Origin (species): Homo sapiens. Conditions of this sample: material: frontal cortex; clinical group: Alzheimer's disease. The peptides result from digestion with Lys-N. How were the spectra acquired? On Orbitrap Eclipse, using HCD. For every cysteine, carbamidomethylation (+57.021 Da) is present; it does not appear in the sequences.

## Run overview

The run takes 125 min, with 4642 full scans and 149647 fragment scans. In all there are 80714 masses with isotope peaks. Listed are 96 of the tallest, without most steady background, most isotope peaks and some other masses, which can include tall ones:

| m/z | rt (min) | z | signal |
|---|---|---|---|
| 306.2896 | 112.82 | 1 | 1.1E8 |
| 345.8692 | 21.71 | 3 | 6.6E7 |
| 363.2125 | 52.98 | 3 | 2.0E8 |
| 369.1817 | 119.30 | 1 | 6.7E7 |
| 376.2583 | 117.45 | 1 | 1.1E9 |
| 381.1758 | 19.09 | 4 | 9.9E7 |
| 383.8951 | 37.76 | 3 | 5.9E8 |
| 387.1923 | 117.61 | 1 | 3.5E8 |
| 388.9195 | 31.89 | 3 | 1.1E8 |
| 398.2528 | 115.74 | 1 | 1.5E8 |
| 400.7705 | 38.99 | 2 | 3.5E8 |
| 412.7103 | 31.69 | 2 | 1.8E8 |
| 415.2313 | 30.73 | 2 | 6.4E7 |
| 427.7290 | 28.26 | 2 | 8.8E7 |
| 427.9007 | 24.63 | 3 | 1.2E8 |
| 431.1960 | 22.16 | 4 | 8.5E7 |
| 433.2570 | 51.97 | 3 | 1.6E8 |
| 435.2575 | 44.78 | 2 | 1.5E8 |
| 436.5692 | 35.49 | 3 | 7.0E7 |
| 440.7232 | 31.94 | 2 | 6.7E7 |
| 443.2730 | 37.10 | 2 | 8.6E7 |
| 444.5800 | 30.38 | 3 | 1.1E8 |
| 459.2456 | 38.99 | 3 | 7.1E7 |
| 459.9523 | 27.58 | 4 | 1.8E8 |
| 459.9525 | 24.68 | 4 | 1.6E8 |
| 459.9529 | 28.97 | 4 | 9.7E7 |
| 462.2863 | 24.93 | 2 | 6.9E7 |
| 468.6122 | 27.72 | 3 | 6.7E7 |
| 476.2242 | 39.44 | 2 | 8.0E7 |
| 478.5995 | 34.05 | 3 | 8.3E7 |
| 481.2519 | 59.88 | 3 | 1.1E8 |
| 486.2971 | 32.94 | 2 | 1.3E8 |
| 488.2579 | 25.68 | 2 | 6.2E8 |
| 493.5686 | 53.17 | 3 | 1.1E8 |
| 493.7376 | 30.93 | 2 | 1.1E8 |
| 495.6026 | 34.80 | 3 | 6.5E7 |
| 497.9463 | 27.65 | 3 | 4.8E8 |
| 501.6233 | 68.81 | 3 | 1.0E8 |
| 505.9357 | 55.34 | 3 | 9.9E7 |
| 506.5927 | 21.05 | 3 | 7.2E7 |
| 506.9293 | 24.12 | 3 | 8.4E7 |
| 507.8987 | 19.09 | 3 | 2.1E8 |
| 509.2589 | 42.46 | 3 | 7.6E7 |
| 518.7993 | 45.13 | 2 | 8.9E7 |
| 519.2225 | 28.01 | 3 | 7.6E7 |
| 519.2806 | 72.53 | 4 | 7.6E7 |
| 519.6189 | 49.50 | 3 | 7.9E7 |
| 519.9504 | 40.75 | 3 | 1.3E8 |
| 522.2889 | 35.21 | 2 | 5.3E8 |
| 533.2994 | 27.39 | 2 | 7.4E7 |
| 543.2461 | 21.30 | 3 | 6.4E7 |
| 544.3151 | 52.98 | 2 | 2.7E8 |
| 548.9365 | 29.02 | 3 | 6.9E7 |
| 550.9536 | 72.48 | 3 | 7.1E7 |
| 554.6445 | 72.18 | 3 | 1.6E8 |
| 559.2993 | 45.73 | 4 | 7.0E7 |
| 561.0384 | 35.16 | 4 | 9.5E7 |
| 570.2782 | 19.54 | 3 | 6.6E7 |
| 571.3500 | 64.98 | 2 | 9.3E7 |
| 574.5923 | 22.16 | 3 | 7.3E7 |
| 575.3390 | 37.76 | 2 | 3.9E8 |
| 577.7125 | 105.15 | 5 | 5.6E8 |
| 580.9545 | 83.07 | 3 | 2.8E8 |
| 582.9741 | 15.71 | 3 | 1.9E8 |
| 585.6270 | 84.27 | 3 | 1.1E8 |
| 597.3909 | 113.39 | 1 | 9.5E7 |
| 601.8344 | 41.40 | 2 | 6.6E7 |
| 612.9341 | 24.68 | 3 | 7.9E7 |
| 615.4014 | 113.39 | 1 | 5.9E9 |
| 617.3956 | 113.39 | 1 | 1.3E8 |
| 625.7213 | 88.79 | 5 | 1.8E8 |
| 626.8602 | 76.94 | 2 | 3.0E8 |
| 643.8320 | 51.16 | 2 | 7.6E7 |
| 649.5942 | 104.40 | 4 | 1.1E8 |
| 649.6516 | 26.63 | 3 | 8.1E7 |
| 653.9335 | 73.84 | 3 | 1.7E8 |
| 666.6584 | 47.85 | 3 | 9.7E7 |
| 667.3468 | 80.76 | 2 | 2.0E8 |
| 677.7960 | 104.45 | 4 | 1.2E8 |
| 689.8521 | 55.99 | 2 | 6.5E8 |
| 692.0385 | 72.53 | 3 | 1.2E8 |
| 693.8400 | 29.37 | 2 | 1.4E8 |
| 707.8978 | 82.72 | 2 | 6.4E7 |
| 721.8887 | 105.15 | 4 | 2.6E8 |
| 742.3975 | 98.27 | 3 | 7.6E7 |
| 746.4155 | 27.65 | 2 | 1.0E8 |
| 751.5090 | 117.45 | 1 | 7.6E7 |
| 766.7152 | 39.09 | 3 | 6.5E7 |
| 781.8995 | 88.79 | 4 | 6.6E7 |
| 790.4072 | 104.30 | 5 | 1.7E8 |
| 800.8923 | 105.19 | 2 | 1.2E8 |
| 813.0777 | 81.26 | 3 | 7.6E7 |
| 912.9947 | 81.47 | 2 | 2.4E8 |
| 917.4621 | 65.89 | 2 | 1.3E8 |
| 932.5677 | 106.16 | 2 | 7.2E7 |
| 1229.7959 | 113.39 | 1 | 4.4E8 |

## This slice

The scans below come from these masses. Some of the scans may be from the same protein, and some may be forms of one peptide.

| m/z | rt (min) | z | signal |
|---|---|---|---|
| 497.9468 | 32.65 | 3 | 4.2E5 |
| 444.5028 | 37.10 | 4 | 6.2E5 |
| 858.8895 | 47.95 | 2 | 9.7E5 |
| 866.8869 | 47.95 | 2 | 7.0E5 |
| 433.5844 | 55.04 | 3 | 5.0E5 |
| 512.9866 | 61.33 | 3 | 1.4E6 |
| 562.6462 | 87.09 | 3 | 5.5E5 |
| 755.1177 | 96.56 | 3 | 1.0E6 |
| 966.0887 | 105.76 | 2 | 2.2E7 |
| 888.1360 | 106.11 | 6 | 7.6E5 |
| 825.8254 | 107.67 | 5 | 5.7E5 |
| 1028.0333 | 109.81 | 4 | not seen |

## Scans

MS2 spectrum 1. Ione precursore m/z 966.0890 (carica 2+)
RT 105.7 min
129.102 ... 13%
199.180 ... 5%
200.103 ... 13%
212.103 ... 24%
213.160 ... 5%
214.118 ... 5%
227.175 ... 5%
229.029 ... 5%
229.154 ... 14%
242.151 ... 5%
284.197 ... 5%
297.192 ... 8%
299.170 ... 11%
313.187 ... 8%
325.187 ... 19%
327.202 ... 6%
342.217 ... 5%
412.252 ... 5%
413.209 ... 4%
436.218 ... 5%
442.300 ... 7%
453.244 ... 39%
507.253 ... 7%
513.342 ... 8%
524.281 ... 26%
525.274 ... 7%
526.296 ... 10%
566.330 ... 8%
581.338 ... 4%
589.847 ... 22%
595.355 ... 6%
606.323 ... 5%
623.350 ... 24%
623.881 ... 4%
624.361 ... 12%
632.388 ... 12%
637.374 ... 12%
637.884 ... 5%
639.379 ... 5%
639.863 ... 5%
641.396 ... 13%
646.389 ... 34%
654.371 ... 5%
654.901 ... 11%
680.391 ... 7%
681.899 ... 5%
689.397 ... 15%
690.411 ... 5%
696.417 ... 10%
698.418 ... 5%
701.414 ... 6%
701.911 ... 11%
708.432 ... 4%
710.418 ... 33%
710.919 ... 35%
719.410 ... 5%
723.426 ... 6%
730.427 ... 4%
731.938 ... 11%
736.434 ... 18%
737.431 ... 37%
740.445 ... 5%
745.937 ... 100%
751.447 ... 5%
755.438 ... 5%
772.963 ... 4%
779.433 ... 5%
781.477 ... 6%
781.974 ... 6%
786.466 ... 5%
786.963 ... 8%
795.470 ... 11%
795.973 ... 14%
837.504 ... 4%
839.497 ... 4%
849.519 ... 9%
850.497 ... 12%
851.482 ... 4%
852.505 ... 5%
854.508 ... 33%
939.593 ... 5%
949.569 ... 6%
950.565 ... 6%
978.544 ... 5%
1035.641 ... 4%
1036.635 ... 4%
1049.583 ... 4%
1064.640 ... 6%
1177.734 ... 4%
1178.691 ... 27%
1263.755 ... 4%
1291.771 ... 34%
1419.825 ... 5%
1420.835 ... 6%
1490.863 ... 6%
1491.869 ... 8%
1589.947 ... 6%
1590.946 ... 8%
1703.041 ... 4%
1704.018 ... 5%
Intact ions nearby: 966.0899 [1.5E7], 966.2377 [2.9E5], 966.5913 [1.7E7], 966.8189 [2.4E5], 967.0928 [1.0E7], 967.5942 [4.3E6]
Fragment ions:
- 229.154: y2 +LP
- 1704.018: y17
- 442.300: b4
- 513.342: b5 +A
- 641.396: b6 +Q
- 698.418: b7 +G
- 755.438: b8 +G
- 854.508: b9 +V
- 1064.640: b11 +LP
- 1178.691: b12 +N
- 589.847: b12++
- 1291.771: b13 +I
- 646.389: b13++
- 1419.825: b14 +Q
- 710.418: b14++
- 1490.863: b15 +A
- 745.937: b15++
- 1589.947: b16 +V
- 795.470: b16++
- 850.497: y8-NH3
- 737.431: b8-H2O
- 950.565: b10-NH3
- 581.338: b12-NH3++
- 701.414: b14-H2O++
- 701.911: b14-NH3++
- 786.466: b16-H2O++
- 786.963: b16-NH3++
- 199.180: internal LL-CO
- 200.103: internal AQ
- 212.103: internal PN
- 213.160: internal VL
- 214.118: internal GGV
- 227.175: internal LL
- 242.151: internal IQ
- 284.197: internal AVL
- 299.170: internal QAV
- 313.187: internal IAQ
- 325.187: internal LPN
- 327.202: internal GGVL
- 412.252: internal IQAV
- 453.244: internal PNIQ
- 524.281: internal PNIQA
- 623.350: internal PNIQAV
- 710.919: b14++ iso1
- 795.973: b16++ iso1
- 1420.835: b14 iso1
- 1491.869: b15 iso1
- 1590.946: b16 iso1
Best candidate: KVTIAQGGVLPNIQAVLLP, confident, 99%

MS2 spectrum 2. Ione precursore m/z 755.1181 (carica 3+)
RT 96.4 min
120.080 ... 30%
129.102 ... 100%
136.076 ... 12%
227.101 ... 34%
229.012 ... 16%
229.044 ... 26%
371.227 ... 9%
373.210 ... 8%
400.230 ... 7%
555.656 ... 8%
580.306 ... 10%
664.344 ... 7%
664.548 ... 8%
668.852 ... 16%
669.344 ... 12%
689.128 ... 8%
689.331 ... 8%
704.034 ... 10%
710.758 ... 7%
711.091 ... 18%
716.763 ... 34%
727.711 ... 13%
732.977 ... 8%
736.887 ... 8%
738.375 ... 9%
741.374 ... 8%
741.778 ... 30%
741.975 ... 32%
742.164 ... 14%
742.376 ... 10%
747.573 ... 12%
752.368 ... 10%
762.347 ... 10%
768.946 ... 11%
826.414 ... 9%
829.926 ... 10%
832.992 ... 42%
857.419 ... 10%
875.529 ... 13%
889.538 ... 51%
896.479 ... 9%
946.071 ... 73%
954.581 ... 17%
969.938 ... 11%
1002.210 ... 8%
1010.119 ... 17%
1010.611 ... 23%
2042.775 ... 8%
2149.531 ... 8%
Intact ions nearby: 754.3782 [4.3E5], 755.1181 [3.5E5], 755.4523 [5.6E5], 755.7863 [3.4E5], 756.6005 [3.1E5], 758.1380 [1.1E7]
Fragment ions:
- 373.210: y3 +KEP
- 371.227: b3 +KLE
- 768.946: b13++
- 832.992: b14++ +Q
- 889.538: b15++ +I
- 946.071: b16++ +L
- 1010.119: b17++ +K
- 227.101: y2-H2O
Best candidate: KLEQVEKELLRVAQILKEP, fairly confident, 90%

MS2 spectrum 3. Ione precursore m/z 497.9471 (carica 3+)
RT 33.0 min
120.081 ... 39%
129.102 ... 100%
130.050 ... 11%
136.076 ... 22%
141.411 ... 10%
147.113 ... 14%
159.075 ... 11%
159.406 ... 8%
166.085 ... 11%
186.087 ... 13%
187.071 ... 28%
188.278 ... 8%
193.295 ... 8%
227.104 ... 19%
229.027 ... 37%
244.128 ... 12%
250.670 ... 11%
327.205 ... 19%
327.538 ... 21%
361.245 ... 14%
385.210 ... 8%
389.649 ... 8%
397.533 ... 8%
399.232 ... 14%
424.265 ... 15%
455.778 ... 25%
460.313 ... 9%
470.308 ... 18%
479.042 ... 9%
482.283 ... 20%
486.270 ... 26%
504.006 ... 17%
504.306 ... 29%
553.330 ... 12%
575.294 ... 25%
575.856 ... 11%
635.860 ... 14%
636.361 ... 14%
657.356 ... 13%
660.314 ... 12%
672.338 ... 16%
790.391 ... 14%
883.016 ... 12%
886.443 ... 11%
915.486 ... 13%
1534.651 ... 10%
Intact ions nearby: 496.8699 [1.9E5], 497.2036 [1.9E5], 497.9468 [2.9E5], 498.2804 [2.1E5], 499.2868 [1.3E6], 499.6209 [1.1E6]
Fragment ions: no assignments
Best candidate: no confident match

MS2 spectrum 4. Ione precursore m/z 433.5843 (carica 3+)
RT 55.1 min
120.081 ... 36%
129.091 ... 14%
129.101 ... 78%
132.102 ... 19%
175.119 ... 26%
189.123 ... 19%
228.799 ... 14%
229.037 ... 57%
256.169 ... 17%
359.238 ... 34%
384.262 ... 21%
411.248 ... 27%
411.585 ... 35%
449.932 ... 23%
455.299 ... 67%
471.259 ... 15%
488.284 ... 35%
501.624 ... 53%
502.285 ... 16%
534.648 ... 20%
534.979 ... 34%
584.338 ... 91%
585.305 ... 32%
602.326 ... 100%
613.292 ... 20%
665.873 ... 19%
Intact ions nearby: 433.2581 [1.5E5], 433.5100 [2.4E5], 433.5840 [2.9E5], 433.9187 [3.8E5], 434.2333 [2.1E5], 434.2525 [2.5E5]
Fragment ions: no assignments
Best candidate: no reliable match

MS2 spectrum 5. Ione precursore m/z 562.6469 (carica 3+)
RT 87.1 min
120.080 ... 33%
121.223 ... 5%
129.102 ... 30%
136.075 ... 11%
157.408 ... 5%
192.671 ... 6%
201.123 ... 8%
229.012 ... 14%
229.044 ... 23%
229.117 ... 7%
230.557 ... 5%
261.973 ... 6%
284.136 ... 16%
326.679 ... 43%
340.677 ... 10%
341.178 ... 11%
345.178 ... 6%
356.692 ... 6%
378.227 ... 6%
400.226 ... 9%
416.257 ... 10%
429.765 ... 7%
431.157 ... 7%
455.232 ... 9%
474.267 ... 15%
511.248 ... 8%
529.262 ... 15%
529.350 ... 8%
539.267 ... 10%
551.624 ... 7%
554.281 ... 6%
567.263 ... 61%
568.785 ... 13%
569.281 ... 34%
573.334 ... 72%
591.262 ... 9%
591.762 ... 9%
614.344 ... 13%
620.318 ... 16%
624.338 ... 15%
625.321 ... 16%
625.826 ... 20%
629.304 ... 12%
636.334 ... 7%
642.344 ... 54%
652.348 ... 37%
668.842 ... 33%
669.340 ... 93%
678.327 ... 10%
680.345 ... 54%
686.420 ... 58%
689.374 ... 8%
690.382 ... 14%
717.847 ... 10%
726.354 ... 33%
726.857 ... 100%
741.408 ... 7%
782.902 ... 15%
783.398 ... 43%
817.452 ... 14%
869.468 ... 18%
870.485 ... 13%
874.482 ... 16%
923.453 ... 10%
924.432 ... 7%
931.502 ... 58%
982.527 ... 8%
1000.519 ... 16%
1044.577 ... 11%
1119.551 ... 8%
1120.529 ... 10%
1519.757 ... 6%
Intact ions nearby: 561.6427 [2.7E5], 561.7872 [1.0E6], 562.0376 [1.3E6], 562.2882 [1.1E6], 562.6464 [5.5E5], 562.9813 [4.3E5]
Fragment ions:
- 474.267: y4
- 573.334: y5 +V
- 686.420: y6 +I
- 817.452: y7 +M
- 874.482: y8 +G
- 931.502: y9 +G
- 1044.577: y10 +L
- 345.178: b3 +KTD
- 529.262: b5 +PS
- 642.344: b6 +I
- 869.468: b9 +LGG
- 1000.519: b10 +M
- 400.226: y7-H2O++
- 614.344: y12-NH3++
- 511.248: b5-H2O
- 624.338: b6-H2O
- 625.321: b6-NH3
Best candidate: KTDPSILGGMIVRIGE, confident, 99%

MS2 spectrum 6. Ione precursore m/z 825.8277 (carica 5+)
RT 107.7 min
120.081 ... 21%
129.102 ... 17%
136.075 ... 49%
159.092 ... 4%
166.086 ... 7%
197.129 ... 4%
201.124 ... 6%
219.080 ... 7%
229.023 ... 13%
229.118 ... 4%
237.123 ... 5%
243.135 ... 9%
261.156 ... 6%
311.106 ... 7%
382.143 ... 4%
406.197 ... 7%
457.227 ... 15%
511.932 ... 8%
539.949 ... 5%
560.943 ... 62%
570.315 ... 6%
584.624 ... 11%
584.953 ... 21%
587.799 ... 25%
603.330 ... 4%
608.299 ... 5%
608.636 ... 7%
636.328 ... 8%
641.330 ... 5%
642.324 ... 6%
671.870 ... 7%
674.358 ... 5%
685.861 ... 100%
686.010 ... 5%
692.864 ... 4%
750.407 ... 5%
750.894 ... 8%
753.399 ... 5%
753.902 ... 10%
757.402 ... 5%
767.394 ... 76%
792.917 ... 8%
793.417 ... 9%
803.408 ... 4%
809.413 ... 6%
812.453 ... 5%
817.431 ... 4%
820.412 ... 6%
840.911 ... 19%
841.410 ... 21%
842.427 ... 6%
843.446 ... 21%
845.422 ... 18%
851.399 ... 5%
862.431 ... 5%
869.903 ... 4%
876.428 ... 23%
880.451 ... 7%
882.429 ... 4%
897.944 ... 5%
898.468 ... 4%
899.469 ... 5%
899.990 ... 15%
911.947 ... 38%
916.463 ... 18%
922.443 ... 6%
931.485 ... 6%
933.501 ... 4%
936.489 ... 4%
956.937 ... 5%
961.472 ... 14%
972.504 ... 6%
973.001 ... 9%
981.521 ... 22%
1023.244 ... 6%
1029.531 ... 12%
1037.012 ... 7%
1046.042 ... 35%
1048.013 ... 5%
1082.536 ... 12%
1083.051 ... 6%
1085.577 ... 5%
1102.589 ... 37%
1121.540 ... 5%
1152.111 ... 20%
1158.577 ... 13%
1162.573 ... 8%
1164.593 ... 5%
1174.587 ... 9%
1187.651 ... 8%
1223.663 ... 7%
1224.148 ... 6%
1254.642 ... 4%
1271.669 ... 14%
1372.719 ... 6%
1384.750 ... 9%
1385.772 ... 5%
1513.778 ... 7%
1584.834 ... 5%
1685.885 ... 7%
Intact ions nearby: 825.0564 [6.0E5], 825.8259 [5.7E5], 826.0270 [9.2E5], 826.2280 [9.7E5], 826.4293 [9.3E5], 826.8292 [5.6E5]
Fragment ions:
- 261.156: y2 +NK
- 603.330: y5 +ARD
- 674.358: y6 +A
- 845.422: y8 +GN
- 916.463: y9 +A
- 1029.531: y10 +L
- 1158.577: y11 +E
- 1384.750: y13 +IL
- 1513.778: y14 +E
- 757.402: y14++
- 1584.834: y15 +A
- 792.917: y15++
- 1685.885: y16 +T
- 843.446: y16++
- 899.990: y17++ +L
- 981.521: y18++ +Y
- 1046.042: y19++ +E
- 1102.589: y20++ +L
- 1152.111: y21++ +V
- 1187.651: y22++ +A
- 1174.587: b12
- 587.799: b12++
- 1271.669: b13 +P
- 636.328: b13++
- 685.861: b14++ +V
- 767.394: b15++ +Y
- 511.932: b15+++
- 840.911: b16++ +M(ox)
- 560.943: b16+++
- 876.428: b17++ +A
- 584.624: b17+++
- 911.947: b18++ +A
- 608.299: b18+++
- 961.472: b19++ +V
- 641.330: b19+++
- 1082.536: b21++ +LE
- 129.102: y1-H2O
- 972.504: y18-H2O++
- 973.001: y18-NH3++
- 1254.642: b13-NH3
- 197.129: internal PV
- 219.080: internal M(ox)A
- 243.135: internal LE
- 311.106: internal YM(ox)
- 382.143: internal YM(ox)A
- 406.197: internal LEY
- 136.075: Imm-Y
- 584.953: b17+++ iso1
- 608.636: b18+++ iso1
- 793.417: y15++ iso1
- 841.410: b16++ iso1
Best candidate: KGNYAERVGAGAPVYM(ox)AAVLEYLTAEILELAGNAARDNK, confident, 99%

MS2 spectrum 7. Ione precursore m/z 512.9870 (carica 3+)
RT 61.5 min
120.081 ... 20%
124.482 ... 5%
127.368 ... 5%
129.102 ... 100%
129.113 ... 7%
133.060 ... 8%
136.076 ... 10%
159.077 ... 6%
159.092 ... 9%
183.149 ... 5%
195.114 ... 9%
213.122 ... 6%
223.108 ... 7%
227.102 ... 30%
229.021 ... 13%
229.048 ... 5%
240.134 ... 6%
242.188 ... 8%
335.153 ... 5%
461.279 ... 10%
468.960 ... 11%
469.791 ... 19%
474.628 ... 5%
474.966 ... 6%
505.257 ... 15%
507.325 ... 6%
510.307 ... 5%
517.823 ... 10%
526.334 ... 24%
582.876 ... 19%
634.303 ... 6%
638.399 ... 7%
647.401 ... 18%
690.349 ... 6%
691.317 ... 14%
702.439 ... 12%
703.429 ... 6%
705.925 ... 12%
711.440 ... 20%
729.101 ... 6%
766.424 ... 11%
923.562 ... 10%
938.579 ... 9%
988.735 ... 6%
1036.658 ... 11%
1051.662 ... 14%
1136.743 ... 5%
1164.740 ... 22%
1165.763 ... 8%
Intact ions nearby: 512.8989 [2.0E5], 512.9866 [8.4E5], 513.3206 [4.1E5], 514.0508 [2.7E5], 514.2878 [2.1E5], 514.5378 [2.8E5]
Against scan 2, the neutral mass is about 726.39 Da lighter. Shifted by that mass, divided by the ion's charge: that scan's b14++ to 469.791 (b8++ here), b15++ to 526.334 (b9++ here), b16++ to 582.876 (b10++ here).
Fragment ions:
- 938.579: b8
- 469.791: b8++
- 1051.662: b9 +I
- 526.334: b9++
- 1164.740: b10 +L
- 582.876: b10++
- 711.440: b12++ +KE
- 227.102: y2-H2O
- 240.134: b2-H2O
- 461.279: b8-NH3++
- 517.823: b9-NH3++
- 702.439: b12-H2O++
- 1136.743: a10
- 129.113: Imm-R
Best candidate: KELLRVAQILKEP, fairly confident, 90%

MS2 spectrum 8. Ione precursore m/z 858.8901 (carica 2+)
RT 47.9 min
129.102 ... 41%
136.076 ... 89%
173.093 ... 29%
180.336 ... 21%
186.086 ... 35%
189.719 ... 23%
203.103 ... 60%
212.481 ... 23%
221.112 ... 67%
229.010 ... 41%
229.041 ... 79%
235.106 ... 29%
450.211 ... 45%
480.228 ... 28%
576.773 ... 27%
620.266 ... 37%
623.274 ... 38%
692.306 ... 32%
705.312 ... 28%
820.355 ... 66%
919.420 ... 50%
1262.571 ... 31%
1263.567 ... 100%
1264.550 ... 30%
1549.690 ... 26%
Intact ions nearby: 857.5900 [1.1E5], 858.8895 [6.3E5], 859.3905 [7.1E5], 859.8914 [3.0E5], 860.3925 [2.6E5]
Fragment ions:
- 221.112: y2 +TT
- 620.266: b6
- 820.355: b8 +AE
- 919.420: b9 +V
- 1262.571: b13
- 203.103: y2-H2O
- 623.274: y6-NH3
- 173.093: internal AT
- 186.086: internal GQ
- 235.106: internal YA
- 136.076: Imm-Y
Best candidate: KDSMSAAEVGTGQYATT, fairly confident, 90%

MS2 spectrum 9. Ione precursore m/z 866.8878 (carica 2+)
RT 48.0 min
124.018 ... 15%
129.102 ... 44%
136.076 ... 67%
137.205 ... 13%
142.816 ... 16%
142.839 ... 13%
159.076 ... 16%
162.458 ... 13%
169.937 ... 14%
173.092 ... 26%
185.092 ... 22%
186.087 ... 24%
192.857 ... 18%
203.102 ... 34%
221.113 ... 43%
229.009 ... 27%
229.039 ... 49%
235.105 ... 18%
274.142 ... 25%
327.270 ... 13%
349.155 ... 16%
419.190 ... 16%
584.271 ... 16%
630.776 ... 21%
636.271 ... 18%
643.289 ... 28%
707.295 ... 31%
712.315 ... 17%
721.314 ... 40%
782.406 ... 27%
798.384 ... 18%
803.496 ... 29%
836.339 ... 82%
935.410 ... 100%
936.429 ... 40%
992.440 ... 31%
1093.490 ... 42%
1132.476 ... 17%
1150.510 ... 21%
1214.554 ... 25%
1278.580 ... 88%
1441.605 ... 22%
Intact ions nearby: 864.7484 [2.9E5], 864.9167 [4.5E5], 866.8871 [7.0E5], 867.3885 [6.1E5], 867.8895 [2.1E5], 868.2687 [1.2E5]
Compared with scan 8, this peptide measures about 16.00 Da heavier. Recurring here: that scan's y2. Moved by the same mass: that scan's b6 to 636.271, b8 to 836.339, b9 to 935.410, b13 to 1278.580.
Fragment ions:
- 221.113: y2 +TT
- 636.271: b6
- 707.295: b7 +A
- 836.339: b8 +E
- 935.410: b9 +V
- 992.440: b10 +G
- 1093.490: b11 +T
- 1150.510: b12 +G
- 1278.580: b13 +Q
- 1441.605: b14 +Y
- 721.314: b14++
- 203.102: y2-H2O
- 274.142: y3-H2O
- 1132.476: b12-H2O
- 630.776: b13-H2O++
- 712.315: b14-H2O++
- 159.076: internal SA
- 173.092: internal AT
- 186.087: internal GQ
- 136.076: Imm-Y
Best candidate: KDSM(ox)SAAEVGTGQYATT, confident, 99%

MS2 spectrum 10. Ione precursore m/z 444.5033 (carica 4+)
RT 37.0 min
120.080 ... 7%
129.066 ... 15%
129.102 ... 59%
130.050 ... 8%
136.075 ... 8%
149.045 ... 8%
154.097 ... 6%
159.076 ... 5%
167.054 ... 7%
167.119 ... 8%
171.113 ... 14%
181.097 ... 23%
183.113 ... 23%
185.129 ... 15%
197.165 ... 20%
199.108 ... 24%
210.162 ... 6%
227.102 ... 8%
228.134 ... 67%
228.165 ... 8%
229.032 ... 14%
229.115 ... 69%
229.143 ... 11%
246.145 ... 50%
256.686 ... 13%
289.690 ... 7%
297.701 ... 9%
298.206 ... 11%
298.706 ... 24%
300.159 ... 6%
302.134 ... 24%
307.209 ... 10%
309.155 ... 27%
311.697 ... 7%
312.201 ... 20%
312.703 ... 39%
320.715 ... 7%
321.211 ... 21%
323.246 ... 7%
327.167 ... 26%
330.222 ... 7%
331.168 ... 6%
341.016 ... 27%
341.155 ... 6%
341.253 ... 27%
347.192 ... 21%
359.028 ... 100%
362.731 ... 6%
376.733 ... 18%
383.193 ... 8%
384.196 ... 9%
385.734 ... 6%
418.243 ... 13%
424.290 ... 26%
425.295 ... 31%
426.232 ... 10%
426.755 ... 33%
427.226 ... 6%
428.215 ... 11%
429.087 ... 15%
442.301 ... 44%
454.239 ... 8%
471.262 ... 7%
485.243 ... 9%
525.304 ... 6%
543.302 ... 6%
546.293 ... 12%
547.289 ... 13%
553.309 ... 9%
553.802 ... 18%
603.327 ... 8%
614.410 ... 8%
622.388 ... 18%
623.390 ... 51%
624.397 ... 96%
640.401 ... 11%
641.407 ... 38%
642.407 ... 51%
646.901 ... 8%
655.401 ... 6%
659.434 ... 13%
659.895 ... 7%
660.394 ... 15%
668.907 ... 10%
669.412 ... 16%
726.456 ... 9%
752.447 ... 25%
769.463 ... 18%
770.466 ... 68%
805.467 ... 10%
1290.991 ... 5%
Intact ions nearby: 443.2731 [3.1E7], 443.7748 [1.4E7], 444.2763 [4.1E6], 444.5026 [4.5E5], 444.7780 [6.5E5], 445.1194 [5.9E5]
Fragment ions:
- 302.134: y3 +PEG
- 553.802: y10++
- 603.327: y11++ +V
- 471.262: b4
- 669.412: b6 +VV
- 770.466: b7 +T
- 385.734: b7++
- 668.907: b12++
- 454.239: b4-NH3
- 553.309: b5-NH3
- 752.447: b7-H2O
- 659.895: b12-H2O++
- 660.394: b12-NH3++
- 641.407: a6
Best candidate: KRGEVVTIRVPTHPEG, fairly confident, 90%

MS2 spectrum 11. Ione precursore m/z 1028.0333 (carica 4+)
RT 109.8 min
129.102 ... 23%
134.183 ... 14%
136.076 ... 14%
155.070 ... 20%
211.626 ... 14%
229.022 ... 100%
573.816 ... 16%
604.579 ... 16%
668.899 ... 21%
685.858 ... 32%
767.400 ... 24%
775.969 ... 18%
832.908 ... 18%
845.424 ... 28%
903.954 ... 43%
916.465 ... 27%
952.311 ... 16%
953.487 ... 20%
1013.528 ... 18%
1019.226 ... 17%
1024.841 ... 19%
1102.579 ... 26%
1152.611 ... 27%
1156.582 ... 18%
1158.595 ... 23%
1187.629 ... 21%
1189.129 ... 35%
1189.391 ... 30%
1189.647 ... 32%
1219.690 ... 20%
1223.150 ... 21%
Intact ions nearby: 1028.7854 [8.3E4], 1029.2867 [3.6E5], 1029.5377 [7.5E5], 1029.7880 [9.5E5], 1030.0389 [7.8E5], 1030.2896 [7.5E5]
Against scan 6, this peptide measures about 16.00 Da lighter. The peaks in common include that scan's b14++, b15++, y8, y9, y11, y20++ and y22++. Shifted by that mass, divided by the ion's charge: scan 6's b16++ to 832.908, b18++ to 903.954, b19++ to 953.487.
Fragment ions:
- 845.424: y8
- 916.465: y9 +A
- 1158.595: y11 +EL
- 1102.579: y20++
- 1187.629: y22++ +AV
- 1223.150: y23++ +A
- 685.858: b14++
- 767.400: b15++ +Y
- 832.908: b16++ +M
- 903.954: b18++ +AA
- 953.487: b19++ +V
- 129.102: y1-H2O
- 1156.582: b12-H2O
- 136.076: Imm-Y
Best candidate: KGNYAERVGAGAPVYMAAVLEYLTAEILELAGNAARDNK, tentative, 60%

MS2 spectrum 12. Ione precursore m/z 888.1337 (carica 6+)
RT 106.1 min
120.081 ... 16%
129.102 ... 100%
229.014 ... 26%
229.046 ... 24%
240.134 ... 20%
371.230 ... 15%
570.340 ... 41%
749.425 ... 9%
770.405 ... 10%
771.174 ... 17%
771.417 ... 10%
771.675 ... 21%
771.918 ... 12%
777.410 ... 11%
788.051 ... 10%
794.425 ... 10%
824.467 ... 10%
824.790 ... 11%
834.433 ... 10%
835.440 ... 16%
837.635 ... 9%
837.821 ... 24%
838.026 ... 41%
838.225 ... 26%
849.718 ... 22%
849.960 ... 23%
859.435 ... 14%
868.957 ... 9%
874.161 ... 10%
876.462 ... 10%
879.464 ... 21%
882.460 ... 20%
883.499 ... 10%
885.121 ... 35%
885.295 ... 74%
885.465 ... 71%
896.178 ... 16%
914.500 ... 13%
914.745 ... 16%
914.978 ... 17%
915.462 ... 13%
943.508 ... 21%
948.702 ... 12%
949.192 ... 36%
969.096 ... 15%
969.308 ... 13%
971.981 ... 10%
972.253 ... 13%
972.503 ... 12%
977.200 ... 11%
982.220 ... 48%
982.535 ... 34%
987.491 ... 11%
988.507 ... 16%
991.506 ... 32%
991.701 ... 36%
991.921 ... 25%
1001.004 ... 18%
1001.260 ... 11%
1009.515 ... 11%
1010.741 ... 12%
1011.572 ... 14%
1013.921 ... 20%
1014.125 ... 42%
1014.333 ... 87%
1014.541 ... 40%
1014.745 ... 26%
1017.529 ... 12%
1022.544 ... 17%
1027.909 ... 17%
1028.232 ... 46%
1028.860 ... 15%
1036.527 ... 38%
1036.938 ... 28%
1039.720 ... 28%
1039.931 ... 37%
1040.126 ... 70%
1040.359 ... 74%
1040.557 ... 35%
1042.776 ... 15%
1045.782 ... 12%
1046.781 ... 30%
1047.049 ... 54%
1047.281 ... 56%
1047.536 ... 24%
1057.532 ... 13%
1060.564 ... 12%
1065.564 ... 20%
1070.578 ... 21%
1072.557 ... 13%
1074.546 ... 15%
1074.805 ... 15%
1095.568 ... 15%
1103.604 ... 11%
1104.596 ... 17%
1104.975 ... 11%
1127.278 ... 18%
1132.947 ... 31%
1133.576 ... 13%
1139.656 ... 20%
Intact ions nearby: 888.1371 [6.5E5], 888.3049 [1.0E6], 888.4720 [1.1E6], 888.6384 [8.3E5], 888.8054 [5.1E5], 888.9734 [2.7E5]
Fragment ions: no assignments
Best candidate: unidentified

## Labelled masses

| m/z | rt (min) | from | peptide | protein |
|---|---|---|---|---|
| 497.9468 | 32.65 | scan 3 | no label | - |
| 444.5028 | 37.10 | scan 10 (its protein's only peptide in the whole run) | KRGEVVTIRVPTHPEG | TMED8 (rests on one peptide) |
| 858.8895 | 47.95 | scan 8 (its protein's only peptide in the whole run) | KDSMSAAEVGTGQYATT | EPB41L3 (or a close relative) (rests on one peptide) |
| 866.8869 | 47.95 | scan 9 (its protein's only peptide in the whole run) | KDSM(ox)SAAEVGTGQYATT | EPB41L3 (or a close relative) (rests on one peptide) |
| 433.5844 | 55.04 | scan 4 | no label | - |
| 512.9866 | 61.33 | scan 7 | KELLRVAQILKEP | ATP5PO |
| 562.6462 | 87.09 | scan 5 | KTDPSILGGMIVRIGE | ATP5PO |
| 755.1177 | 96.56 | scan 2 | KLEQVEKELLRVAQILKEP | ATP5PO |
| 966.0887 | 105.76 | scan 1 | KVTIAQGGVLPNIQAVLLP | H2AC18 (or a close relative) |
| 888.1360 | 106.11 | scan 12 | no label | - |
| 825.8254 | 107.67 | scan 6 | KGNYAERVGAGAPVYM(ox)AAVLEYLTAEILELAGNAARDNK | H2AC18 (or a close relative) |
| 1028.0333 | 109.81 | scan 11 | KGNYAERVGAGAPVYMAAVLEYLTAEILELAGNAARDNK (uncertain) | H2AC18 (or a close relative), if the peptide is right |

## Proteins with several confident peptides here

- Scans 1 and 6: 2 peptides of Histone H2A type 2-A (H2AC18, Q6FI13). These scans cover residues 37-75 and 100-118 of its 130 residues. Each could also come from a close relative. Scan 11 may belong here too.
- Scans 2, 5 and 7: 3 peptides of ATP synthase peripheral stalk subunit OSCP, mitochondrial (ATP5PO, P48047). These scans cover residues 54-72 and 176-191 of its 213 residues.